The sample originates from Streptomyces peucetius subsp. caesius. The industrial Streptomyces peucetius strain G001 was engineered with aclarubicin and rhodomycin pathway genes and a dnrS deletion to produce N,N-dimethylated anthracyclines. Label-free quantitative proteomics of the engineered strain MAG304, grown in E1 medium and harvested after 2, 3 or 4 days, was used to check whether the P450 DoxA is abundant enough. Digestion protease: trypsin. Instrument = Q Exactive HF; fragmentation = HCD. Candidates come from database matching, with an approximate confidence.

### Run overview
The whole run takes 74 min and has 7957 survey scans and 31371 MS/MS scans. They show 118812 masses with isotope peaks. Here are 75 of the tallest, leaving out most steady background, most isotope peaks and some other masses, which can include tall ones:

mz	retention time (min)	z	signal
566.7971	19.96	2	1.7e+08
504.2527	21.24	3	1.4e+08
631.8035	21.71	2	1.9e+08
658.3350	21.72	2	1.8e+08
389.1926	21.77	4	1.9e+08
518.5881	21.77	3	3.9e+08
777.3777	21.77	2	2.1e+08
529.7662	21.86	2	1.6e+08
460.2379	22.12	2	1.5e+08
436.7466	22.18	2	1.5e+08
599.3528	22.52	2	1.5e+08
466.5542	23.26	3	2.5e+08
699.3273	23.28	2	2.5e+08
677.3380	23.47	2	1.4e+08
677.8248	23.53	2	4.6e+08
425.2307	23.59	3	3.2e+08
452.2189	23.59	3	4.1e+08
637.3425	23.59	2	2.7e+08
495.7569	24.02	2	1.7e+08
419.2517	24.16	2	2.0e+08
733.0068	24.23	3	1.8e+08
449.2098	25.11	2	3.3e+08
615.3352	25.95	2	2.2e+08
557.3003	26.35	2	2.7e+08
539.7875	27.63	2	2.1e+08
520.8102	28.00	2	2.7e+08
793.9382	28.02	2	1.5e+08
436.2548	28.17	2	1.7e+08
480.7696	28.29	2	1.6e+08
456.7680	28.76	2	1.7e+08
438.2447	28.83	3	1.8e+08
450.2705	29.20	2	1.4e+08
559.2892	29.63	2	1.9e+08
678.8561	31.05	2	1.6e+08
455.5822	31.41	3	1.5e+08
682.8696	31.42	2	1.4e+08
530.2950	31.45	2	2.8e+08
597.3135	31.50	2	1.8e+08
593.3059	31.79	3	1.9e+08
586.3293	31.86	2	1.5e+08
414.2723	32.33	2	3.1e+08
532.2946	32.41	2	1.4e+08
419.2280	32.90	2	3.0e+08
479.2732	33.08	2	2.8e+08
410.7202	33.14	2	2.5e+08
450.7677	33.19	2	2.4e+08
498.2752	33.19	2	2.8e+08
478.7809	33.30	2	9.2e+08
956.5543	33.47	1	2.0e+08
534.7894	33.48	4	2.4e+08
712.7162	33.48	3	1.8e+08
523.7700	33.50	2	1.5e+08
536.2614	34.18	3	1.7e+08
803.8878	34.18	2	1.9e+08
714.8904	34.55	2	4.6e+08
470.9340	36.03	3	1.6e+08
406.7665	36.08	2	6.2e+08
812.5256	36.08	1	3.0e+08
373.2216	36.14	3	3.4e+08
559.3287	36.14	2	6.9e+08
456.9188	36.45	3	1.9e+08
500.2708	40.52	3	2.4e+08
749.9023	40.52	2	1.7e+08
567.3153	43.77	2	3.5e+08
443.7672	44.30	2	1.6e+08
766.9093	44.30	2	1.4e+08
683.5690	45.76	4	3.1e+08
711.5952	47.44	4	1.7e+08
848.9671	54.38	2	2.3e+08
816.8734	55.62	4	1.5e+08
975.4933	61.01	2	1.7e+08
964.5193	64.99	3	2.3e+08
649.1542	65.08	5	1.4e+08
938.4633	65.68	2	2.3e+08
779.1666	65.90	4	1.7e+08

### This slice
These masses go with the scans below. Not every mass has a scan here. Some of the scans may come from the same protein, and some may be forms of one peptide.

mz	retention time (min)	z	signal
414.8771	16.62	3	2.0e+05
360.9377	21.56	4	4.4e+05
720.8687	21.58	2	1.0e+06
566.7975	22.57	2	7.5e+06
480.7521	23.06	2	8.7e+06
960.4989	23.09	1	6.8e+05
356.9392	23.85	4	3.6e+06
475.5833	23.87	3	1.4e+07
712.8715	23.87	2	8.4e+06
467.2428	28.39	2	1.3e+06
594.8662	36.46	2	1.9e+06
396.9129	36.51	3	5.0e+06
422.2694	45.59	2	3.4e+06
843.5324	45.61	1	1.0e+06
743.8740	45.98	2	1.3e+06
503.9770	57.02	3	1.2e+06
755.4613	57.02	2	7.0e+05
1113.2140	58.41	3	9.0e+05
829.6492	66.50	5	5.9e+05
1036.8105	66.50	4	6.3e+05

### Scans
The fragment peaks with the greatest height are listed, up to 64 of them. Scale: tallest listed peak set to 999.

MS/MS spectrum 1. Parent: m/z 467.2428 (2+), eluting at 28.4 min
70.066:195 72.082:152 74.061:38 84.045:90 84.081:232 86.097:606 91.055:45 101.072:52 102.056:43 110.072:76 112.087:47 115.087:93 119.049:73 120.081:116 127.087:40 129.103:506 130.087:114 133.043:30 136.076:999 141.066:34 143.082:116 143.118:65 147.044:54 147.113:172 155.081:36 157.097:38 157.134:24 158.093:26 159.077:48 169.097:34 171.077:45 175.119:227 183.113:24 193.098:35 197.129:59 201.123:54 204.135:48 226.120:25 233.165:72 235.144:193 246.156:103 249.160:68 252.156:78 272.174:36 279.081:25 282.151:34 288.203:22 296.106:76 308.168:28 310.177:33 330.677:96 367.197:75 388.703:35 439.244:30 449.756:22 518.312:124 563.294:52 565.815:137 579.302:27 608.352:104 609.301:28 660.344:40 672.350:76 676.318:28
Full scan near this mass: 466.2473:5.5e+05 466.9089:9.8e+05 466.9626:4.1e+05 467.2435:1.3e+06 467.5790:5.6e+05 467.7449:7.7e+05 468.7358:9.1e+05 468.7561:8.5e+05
Fragment annotation: no ion series assigned
Call: no reliable match

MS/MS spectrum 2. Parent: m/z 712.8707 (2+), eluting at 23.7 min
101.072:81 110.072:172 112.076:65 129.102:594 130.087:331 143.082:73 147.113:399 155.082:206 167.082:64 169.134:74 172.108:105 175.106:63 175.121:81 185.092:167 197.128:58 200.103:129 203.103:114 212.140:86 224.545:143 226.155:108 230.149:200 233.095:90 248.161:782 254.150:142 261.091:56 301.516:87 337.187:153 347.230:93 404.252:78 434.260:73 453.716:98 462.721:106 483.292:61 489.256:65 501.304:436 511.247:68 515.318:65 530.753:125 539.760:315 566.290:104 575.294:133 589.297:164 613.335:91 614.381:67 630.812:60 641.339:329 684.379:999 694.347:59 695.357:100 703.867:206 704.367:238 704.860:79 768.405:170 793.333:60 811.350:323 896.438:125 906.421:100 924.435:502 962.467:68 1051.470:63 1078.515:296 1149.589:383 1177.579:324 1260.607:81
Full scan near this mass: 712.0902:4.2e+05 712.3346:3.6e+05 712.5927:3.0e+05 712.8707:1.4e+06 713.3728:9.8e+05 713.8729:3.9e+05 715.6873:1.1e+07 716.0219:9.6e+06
Fragment annotation: {"110.072": "imm H", "129.102": "y1-H2O", "130.087": "y1-NH3", "147.113": "y1", "155.082": "internal PG", "230.149": "y2-H2O", "233.095": "a2", "248.161": "y2", "254.150": "internal PGV", "261.091": "b2", "347.230": "y3", "404.252": "y4", "453.716": "b8-H2O²⁺", "462.721": "b8²⁺", "483.292": "y5-H2O", "501.304": "y5", "511.247": "b9²⁺", "530.753": "b10-H2O²⁺", "539.760": "b10²⁺", "589.297": "b11²⁺", "614.381": "y6", "630.812": "b12-H2O²⁺", "703.867": "p-H2O²⁺", "704.367": "p-NH3²⁺", "793.333": "b7-H2O", "811.350": "b7", "896.438": "a8", "906.421": "b8-H2O", "924.435": "b8", "1078.515": "b10", "1149.589": "a11", "1177.579": "b11", "1260.607": "b12-H2O"}
Call: EMAHRGELPGVTK (firm, 99%)
Protein: Small ribosomal subunit protein uS14 (rpsZ, A0ABY6ICG1)

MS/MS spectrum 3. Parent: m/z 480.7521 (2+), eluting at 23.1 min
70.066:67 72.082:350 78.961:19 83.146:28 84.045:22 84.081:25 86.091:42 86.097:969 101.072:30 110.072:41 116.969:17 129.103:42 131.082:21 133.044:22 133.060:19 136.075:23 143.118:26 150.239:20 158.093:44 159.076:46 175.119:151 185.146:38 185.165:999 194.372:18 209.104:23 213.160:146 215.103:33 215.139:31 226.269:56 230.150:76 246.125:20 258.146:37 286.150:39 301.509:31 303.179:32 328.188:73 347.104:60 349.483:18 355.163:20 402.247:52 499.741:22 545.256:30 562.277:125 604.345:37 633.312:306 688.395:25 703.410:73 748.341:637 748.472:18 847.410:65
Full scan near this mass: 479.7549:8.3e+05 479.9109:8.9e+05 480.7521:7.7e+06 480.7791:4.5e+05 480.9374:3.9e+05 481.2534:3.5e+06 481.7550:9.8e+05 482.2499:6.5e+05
Fragment annotation: {"72.082": "imm V", "84.045": "imm Q-NH3", "86.097": "imm L/I", "101.072": "imm Q", "133.044": "imm C(cam)", "158.093": "y1-NH3", "175.119": "y1", "185.165": "a2", "213.160": "b2", "215.103": "internal VD", "286.150": "y2-NH3", "303.179": "y2", "328.188": "b3", "347.104": "internal DAC(+57.02)", "402.247": "y3", "545.256": "y4-NH3", "562.277": "y4", "633.312": "y5", "748.341": "y6", "847.410": "y7"}
Call: LVDAC(+57.02)VQR (firm, 99%)
Protein: Two-component system response regulator AfsQ1 (afsQ1, A0ABY6IHY3)

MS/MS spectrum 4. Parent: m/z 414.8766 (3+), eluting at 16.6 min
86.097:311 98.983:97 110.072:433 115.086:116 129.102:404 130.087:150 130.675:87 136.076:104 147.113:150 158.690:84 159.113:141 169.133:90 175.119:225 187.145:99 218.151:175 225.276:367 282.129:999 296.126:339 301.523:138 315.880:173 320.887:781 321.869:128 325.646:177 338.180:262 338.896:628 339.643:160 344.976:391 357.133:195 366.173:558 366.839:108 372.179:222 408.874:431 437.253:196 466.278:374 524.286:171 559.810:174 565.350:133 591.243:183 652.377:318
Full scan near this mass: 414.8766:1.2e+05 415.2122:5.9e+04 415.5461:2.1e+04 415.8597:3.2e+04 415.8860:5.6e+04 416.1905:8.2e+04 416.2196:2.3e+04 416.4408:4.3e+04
Fragment annotation: {"110.072": "imm H", "129.102": "y1-H2O", "130.087": "y1-NH3", "136.076": "imm Y", "147.113": "y1", "296.126": "b5²⁺", "339.643": "b6²⁺", "357.133": "b3", "408.874": "p-H2O³⁺", "466.278": "y3", "565.350": "y4", "591.243": "b5", "652.377": "y5"}
Call: C(+39.99)GRPHSVYRK (fair, 70%)
Protein: Small ribosomal subunit protein uS14 (rpsZ, A0ABY6ICG1), if the peptide is right

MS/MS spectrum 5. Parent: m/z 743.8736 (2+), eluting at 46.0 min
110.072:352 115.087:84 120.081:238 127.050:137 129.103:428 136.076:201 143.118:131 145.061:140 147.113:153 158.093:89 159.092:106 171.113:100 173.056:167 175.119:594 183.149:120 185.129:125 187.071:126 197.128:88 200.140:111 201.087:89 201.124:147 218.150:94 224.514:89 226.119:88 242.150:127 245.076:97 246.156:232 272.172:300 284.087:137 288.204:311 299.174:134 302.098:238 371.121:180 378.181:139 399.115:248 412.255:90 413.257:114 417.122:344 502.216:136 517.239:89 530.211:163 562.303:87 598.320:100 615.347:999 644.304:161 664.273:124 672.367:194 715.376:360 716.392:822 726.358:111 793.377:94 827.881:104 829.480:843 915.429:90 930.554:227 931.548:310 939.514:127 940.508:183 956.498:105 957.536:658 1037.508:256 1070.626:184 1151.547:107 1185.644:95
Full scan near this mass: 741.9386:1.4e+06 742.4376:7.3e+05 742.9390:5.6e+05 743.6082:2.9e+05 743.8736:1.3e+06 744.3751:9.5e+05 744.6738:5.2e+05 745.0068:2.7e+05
Fragment annotation: {"145.061": "a2", "158.093": "y1-NH3", "173.056": "b2", "175.119": "y1", "187.071": "internal GE", "242.150": "internal LQ", "245.076": "internal ED", "284.087": "b3-H2O", "288.204": "y2", "302.098": "b3", "399.115": "b4-H2O", "417.122": "b4", "502.216": "a5", "530.211": "b5", "598.320": "y5-NH3", "615.347": "y5", "716.392": "y6", "829.480": "y7", "940.508": "y8-NH3", "957.536": "y8", "1070.626": "y9", "1185.644": "y10"}
Call: N(+0.98)GEDLQLTPTELR (firm, 99%)
Protein: Two-component system response regulator AfsQ1 (afsQ1, A0ABY6IHY3)

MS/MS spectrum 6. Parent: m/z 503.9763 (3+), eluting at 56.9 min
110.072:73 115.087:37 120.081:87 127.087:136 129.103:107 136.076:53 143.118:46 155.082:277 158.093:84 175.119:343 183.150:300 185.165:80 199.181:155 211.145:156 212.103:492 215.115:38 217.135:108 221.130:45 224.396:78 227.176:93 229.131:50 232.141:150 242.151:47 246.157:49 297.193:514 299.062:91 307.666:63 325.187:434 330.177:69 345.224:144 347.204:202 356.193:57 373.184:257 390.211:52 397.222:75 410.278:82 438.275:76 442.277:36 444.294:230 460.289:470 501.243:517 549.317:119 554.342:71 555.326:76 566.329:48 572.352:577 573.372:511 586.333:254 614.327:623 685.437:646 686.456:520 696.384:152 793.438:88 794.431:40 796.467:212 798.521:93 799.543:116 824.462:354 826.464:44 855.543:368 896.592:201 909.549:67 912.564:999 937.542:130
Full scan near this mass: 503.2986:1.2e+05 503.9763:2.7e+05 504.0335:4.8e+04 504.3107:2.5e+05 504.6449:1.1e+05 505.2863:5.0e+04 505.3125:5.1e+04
Fragment annotation: {"158.093": "y1-NH3", "175.119": "y1", "229.131": "y2-NH3", "246.157": "y2", "307.666": "b5²⁺", "330.177": "y3-NH3", "347.204": "y3", "356.193": "b6²⁺", "373.184": "b3", "442.277": "y4-H2O", "460.289": "y4", "501.243": "b4", "573.372": "y5", "586.333": "a5", "614.327": "b5", "686.456": "y6", "796.467": "a7", "799.543": "y7", "824.462": "b7", "896.592": "y8", "909.549": "a8", "937.542": "b8"}
Call: RTDQLPIILLTAR (firm, 99%)
Protein: Two-component system response regulator AfsQ1 (afsQ1, A0ABY6IHY3)

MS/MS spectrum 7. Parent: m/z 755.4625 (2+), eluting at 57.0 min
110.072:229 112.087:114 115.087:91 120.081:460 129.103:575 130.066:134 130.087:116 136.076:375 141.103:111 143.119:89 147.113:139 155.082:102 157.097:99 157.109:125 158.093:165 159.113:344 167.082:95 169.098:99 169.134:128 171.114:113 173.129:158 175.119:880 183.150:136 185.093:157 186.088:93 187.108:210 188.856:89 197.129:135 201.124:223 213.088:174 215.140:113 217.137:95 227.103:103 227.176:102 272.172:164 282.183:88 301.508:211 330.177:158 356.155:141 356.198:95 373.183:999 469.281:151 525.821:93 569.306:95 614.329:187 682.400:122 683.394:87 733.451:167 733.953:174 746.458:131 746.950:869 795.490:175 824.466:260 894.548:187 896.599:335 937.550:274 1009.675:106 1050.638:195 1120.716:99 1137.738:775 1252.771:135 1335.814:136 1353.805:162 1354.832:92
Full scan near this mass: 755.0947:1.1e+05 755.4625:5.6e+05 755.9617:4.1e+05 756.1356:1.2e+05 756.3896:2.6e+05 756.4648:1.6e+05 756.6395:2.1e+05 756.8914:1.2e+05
The same neutral mass as scan 6, in a different charge state and at about the same time. Recurring here: scan 6's b3, b5, b6²⁺, b7, b8, y1 and y8.
Fragment annotation: {"112.087": "imm R-NH3", "157.109": "y1-H2O", "158.093": "y1-NH3", "175.119": "y1", "197.129": "internal LT-H2O", "215.140": "internal LT", "227.176": "internal II", "330.177": "y3-NH3", "356.155": "b3-NH3", "356.198": "b6²⁺", "373.183": "b3", "469.281": "b8²⁺", "525.821": "b9²⁺", "614.329": "b5", "746.458": "p-H2O²⁺", "746.950": "p-NH3²⁺", "824.466": "b7", "896.599": "y8", "937.550": "b8", "1009.675": "y9", "1050.638": "b9", "1120.716": "y10-NH3", "1137.738": "y10", "1252.771": "y11", "1335.814": "b12", "1353.805": "y12"}
Call: RTDQLPIILLTAR (firm, 99%)
Protein: Two-component system response regulator AfsQ1 (afsQ1, A0ABY6IHY3)

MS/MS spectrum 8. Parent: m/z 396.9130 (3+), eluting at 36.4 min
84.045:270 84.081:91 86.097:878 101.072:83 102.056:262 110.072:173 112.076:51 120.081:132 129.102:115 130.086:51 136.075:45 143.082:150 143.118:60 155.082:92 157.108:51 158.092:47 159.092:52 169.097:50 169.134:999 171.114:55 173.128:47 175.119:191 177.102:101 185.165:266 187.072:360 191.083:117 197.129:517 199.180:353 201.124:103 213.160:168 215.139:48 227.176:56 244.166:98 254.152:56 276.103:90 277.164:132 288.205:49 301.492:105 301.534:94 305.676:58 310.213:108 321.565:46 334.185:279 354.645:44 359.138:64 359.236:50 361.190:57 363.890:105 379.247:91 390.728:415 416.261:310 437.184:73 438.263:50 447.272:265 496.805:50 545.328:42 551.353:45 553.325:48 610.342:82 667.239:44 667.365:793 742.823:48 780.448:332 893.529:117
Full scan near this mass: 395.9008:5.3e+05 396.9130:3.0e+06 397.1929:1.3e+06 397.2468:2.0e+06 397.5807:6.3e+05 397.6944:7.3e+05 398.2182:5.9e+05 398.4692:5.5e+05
Fragment annotation: {"86.097": "imm L/I", "110.072": "imm H", "143.118": "internal IG-CO", "157.108": "y1-H2O", "158.092": "y1-NH3", "169.134": "a2", "171.114": "internal IG", "175.119": "y1", "185.165": "internal VL-CO", "197.129": "b2", "199.180": "internal LI-CO", "213.160": "internal VL", "227.176": "internal LI", "277.164": "y5²⁺", "288.205": "y2", "305.676": "y6²⁺", "310.213": "internal PVL", "334.185": "y7²⁺", "359.236": "y3", "363.890": "y11³⁺", "390.728": "y8²⁺", "416.261": "y4", "447.272": "y9²⁺", "496.805": "y10²⁺", "545.328": "y11²⁺", "553.325": "y5", "610.342": "y6", "667.365": "y7", "780.448": "y8", "893.529": "y9"}
Call: VPVLIGGHGAIR (firm, 99%)

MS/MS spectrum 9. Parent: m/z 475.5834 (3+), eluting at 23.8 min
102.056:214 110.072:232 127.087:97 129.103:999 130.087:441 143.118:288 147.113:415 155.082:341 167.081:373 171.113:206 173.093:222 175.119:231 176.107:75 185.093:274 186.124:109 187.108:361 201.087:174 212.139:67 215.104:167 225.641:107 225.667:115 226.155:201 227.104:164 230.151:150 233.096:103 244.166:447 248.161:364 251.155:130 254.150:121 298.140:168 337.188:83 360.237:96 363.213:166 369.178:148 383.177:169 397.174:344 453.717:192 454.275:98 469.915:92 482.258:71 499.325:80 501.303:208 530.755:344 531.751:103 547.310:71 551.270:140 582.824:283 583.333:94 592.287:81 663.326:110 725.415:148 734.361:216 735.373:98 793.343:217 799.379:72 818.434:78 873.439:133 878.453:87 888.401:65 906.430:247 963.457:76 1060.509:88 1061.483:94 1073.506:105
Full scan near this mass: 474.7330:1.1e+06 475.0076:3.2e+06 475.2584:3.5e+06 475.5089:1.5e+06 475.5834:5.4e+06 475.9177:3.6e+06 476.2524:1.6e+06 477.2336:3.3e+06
Same neutral mass as scan 2, at another charge and at about the same time. Recurring here: scan 2's y1, y2 and y5.
Fragment annotation: {"102.056": "a1", "110.072": "imm H", "129.103": "y1-H2O", "130.087": "y1-NH3", "147.113": "y1", "230.151": "y2-H2O", "233.096": "a2", "248.161": "y2", "251.155": "y5²⁺", "254.150": "internal PGV", "363.213": "y7-H2O²⁺", "397.174": "b7-H2O²⁺", "453.717": "b8-H2O²⁺", "501.303": "y5", "530.755": "b10-H2O²⁺", "547.310": "y10²⁺", "582.824": "y11²⁺", "725.415": "y7-H2O", "793.343": "b7-H2O", "906.430": "b8-H2O", "1060.509": "b10-H2O", "1061.483": "b10-NH3"}
Call: EMAHRGELPGVTK (good, 90%)
Protein: Small ribosomal subunit protein uS14 (rpsZ, A0ABY6ICG1)

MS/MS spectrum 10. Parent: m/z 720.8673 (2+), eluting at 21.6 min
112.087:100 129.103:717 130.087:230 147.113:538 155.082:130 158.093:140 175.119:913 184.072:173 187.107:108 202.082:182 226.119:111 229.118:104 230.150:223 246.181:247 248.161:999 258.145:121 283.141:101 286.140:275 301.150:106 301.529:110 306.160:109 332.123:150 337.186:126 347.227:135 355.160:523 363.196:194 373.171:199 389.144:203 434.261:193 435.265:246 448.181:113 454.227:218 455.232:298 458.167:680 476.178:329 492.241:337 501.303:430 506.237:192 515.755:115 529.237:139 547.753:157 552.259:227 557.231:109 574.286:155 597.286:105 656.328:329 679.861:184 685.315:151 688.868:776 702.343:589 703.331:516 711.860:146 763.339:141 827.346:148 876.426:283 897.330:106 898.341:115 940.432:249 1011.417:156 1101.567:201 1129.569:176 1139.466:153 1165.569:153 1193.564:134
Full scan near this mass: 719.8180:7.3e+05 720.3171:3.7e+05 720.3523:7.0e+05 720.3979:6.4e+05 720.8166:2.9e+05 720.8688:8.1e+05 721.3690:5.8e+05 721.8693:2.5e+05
Against scan 9, the neutral mass is about 15.99 Da heavier. The peaks in common include scan 9's y1, y2 and y5.
Fragment annotation: {"112.087": "imm R-NH3", "129.103": "y1-H2O", "130.087": "y1-NH3", "147.113": "y1", "230.150": "y2-H2O", "248.161": "y2", "258.145": "internal GVT", "347.227": "y3", "501.303": "y5", "547.753": "b10²⁺", "597.286": "b11²⁺", "688.868": "p-CH4SO²⁺", "711.860": "p-H2O²⁺", "827.346": "b7", "876.426": "b8-CH4SO", "940.432": "b8", "1129.569": "b11-CH4SO", "1193.564": "b11"}
Call: EM(+15.99)AHRGELPGVTK (good, 90%)
Protein: Small ribosomal subunit protein uS14 (rpsZ, A0ABY6ICG1)

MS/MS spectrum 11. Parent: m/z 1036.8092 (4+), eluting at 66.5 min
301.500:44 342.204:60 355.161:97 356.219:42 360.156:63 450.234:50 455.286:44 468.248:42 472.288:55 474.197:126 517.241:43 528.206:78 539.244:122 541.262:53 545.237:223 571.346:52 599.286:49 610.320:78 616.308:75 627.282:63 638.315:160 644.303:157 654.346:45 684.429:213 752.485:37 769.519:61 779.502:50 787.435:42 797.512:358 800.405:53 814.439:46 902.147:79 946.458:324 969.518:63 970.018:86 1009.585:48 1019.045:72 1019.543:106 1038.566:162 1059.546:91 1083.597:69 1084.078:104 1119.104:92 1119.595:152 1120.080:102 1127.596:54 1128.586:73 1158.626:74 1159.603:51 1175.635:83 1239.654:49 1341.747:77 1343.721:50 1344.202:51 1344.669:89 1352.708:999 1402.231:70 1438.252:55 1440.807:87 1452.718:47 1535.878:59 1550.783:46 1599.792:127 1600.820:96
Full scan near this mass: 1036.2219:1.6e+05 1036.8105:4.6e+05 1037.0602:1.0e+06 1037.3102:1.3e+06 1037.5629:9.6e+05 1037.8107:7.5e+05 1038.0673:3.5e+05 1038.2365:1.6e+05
Fragment annotation: {"342.204": "internal VEL", "355.161": "internal PEQ", "356.219": "internal ELL", "360.156": "internal PDF", "455.286": "internal VELL", "468.248": "internal PEQL", "472.288": "y4", "474.197": "internal PDFN", "545.237": "internal PDFNA", "571.346": "b5", "644.303": "internal PDFNAV", "684.429": "b6", "769.519": "a7", "779.502": "b7-H2O", "797.512": "b7", "814.439": "y7", "902.147": "y24³⁺", "969.518": "y17²⁺", "970.018": "y17²⁺+i", "1009.585": "b9", "1019.045": "y18²⁺", "1019.543": "y18²⁺+i", "1119.104": "y20²⁺", "1175.635": "y21²⁺", "1239.654": "y22²⁺", "1341.747": "b12", "1343.721": "y24-H2O²⁺", "1344.202": "y24-NH3²⁺", "1352.708": "y24²⁺", "1402.231": "y25²⁺", "1440.807": "b13"}
Call: TKVELLIPDFNAVPEQLAEVFSSRPEVLAHNVETVPR (good, 90%)
Protein: Lipoyl synthase (lipA, A0ABY6I6Y4)

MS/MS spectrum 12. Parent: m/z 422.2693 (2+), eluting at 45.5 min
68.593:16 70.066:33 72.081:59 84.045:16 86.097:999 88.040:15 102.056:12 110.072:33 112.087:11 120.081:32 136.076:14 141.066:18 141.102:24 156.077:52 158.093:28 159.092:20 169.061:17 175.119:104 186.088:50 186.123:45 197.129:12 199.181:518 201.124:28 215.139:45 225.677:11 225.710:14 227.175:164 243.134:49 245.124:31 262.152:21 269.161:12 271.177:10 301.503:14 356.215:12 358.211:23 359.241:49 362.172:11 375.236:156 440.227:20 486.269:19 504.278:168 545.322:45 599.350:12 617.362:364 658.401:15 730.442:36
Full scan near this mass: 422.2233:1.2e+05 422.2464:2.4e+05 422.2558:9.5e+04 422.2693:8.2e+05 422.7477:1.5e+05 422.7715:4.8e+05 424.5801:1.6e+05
Fragment annotation: {"84.045": "imm E-H2O", "86.097": "imm L/I", "102.056": "imm E", "112.087": "imm R-NH3", "158.093": "y1-NH3", "175.119": "y1", "199.181": "a2", "201.124": "internal LS", "215.139": "internal LE-CO", "227.175": "b2", "243.134": "internal LE", "245.124": "y2-NH3", "262.152": "y2", "358.211": "y3-NH3", "375.236": "y3", "486.269": "y4-H2O", "504.278": "y4", "599.350": "y5-H2O", "617.362": "y5", "730.442": "y6"}
Call: LLLELSR (firm, 99%)
Protein: Two-component system response regulator AfsQ1 (afsQ1, A0ABY6IHY3)

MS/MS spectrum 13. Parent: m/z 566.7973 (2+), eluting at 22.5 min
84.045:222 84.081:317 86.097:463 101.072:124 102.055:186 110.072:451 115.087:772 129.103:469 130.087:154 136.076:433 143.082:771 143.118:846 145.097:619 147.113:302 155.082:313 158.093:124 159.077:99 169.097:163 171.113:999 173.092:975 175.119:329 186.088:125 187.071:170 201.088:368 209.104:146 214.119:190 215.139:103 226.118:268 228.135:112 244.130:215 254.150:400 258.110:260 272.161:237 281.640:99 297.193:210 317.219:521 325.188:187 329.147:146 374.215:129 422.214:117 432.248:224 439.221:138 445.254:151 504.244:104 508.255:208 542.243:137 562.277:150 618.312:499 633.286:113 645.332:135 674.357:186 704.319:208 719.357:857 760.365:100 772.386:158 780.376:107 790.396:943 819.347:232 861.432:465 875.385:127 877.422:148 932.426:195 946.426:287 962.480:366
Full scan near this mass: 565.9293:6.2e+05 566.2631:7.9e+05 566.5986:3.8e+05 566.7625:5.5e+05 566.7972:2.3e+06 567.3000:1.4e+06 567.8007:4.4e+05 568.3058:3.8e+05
Fragment annotation: {"84.045": "imm E-H2O", "84.081": "imm K-NH3", "86.097": "imm L/I", "102.055": "imm E", "115.087": "internal AA-CO", "129.103": "y1-H2O", "130.087": "y1-NH3", "143.082": "internal AA", "143.118": "a2", "145.097": "internal AT-CO", "147.113": "y1", "155.082": "internal AT-H2O", "159.077": "internal TG", "171.113": "b2", "173.092": "internal AT", "187.071": "internal GE", "226.118": "internal ATA-H2O", "244.130": "internal ATA", "254.150": "b3-H2O", "272.161": "b3", "317.219": "y3", "325.188": "b4-H2O", "422.214": "y9-H2O²⁺", "432.248": "y4", "508.255": "y11-H2O²⁺", "618.312": "y6", "719.357": "y7", "772.386": "y8-H2O", "790.396": "y8", "861.432": "y9", "962.480": "y10"}
Call: VATAATGEDGLK (firm, 99%)
Protein: Two-component system response regulator AfsQ1 (afsQ1, A0ABY6IHY3)
Further peaks fit a co-eluting peptide: AELDAEEEAR (2+, m/z 566.76): y1 175.119, b2 201.088, y4 504.244, y5 633.286, y6 704.319, y7 819.347

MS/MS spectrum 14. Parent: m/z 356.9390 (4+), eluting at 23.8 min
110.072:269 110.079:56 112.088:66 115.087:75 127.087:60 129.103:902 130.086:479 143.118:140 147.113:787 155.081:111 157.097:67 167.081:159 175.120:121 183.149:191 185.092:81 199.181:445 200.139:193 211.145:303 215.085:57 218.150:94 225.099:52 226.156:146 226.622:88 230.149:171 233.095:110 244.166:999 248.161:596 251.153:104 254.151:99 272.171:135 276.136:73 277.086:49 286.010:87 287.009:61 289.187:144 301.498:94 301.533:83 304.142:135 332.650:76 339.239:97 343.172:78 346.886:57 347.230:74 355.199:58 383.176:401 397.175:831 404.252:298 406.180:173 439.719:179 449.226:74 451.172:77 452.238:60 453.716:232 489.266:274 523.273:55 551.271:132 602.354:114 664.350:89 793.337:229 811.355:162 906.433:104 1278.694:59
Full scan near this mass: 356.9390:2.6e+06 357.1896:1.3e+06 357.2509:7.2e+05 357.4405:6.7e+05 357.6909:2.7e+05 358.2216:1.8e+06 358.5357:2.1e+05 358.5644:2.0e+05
The same neutral mass as scan 2, at another charge and at about the same time. The peaks in common include scan 2's b7, y1, y2, y3 and y4.
Fragment annotation: {"110.072": "imm H", "112.088": "imm R-NH3", "127.087": "internal PG-CO", "129.103": "y1-H2O", "130.086": "y1-NH3", "147.113": "y1", "155.081": "internal PG", "157.097": "internal GV", "183.149": "internal LP-CO", "211.145": "internal LP", "230.149": "y2-H2O", "233.095": "a2", "248.161": "y2", "251.153": "y5²⁺", "254.151": "internal PGV", "304.142": "b5-H2O²⁺", "332.650": "b6-H2O²⁺", "343.172": "internal RGE", "347.230": "y3", "355.199": "internal PGVT", "397.175": "b7-H2O²⁺", "404.252": "y4", "406.180": "b7²⁺", "451.172": "b4-H2O", "453.716": "b8-H2O²⁺", "793.337": "b7-H2O", "811.355": "b7", "906.433": "b8-H2O"}
Call: EMAHRGELPGVTK (firm, 99%)
Protein: Small ribosomal subunit protein uS14 (rpsZ, A0ABY6ICG1)

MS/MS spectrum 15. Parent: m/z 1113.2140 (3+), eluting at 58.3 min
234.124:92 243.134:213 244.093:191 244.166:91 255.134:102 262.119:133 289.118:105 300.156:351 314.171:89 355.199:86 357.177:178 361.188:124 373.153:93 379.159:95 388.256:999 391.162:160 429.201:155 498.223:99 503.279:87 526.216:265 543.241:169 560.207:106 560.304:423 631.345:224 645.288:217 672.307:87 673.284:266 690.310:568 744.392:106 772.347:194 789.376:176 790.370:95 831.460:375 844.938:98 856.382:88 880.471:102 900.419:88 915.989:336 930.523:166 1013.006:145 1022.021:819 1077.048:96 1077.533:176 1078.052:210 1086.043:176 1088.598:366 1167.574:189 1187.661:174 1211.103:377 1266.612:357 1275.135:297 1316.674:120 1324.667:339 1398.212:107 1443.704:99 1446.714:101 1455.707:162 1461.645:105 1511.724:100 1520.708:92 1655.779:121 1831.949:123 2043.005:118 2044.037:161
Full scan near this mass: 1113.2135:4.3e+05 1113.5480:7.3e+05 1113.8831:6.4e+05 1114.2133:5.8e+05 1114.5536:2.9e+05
Fragment annotation: {"234.124": "internal NF-CO", "243.134": "internal LE", "244.093": "internal EN", "262.119": "internal NF", "300.156": "b3", "314.171": "internal ALE", "357.177": "internal LEN", "361.188": "internal NFV", "373.153": "internal ENF-H2O", "379.159": "internal QSY", "388.256": "y4", "391.162": "internal ENF", "429.201": "b4", "503.279": "y5", "526.216": "b5-NH3", "543.241": "b5", "560.304": "y6", "631.345": "y7", "672.307": "b6-H2O", "673.284": "b6-NH3", "690.310": "b6", "772.347": "b7-NH3", "789.376": "b7", "831.460": "y9", "844.938": "y17²⁺", "880.471": "y18²⁺", "900.419": "b8-NH3", "915.989": "y19²⁺", "930.523": "y10", "1013.006": "y21-H2O²⁺", "1022.021": "y21²⁺", "1077.048": "y22-H2O²⁺", "1077.533": "y22-NH3²⁺", "1086.043": "y22²⁺", "1088.598": "y12", "1167.574": "y23²⁺", "1187.661": "y13", "1211.103": "y24²⁺", "1266.612": "y25-NH3²⁺", "1275.135": "y25²⁺", "1324.667": "y26²⁺", "1398.212": "y27²⁺", "1446.714": "y28-NH3²⁺", "2043.005": "y21"}
Call: DALENFVQSYQPDAASREEVGTVSLAGDGIAK (firm, 99%)

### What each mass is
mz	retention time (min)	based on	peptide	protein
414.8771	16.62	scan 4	C(+39.99)GRPHSVYRK (uncertain)	rpsZ, if the peptide is right
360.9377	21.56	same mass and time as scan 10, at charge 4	EM(+15.99)AHRGELPGVTK	rpsZ
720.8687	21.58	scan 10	EM(+15.99)AHRGELPGVTK	rpsZ
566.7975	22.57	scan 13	VATAATGEDGLK	afsQ1
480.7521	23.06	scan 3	LVDAC(+57.02)VQR	afsQ1
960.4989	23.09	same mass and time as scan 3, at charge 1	LVDAC(+57.02)VQR	afsQ1
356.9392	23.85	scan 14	EMAHRGELPGVTK	rpsZ
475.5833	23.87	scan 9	EMAHRGELPGVTK	rpsZ
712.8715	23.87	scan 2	EMAHRGELPGVTK	rpsZ
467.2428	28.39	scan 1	unlabelled	-
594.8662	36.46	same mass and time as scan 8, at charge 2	VPVLIGGHGAIR	-
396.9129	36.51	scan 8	VPVLIGGHGAIR	-
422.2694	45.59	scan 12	LLLELSR	afsQ1
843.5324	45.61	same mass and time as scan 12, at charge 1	LLLELSR	afsQ1
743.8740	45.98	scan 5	N(+0.98)GEDLQLTPTELR	afsQ1
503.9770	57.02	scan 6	RTDQLPIILLTAR	afsQ1
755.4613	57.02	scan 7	RTDQLPIILLTAR	afsQ1
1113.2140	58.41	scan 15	DALENFVQSYQPDAASREEVGTVSLAGDGIAK	-
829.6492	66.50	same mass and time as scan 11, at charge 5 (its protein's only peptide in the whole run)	TKVELLIPDFNAVPEQLAEVFSSRPEVLAHNVETVPR	lipA (rests on one peptide)
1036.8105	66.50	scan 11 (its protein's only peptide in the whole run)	TKVELLIPDFNAVPEQLAEVFSSRPEVLAHNVETVPR	lipA (rests on one peptide)

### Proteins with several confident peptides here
- Scans 3, 5, 6, 7, 12 and 13: 5 peptides of Two-component system response regulator AfsQ1 (afsQ1, A0ABY6IHY3). These scans cover residues 28-39, 69-81, 144-163 and 189-196 of its 225 residues.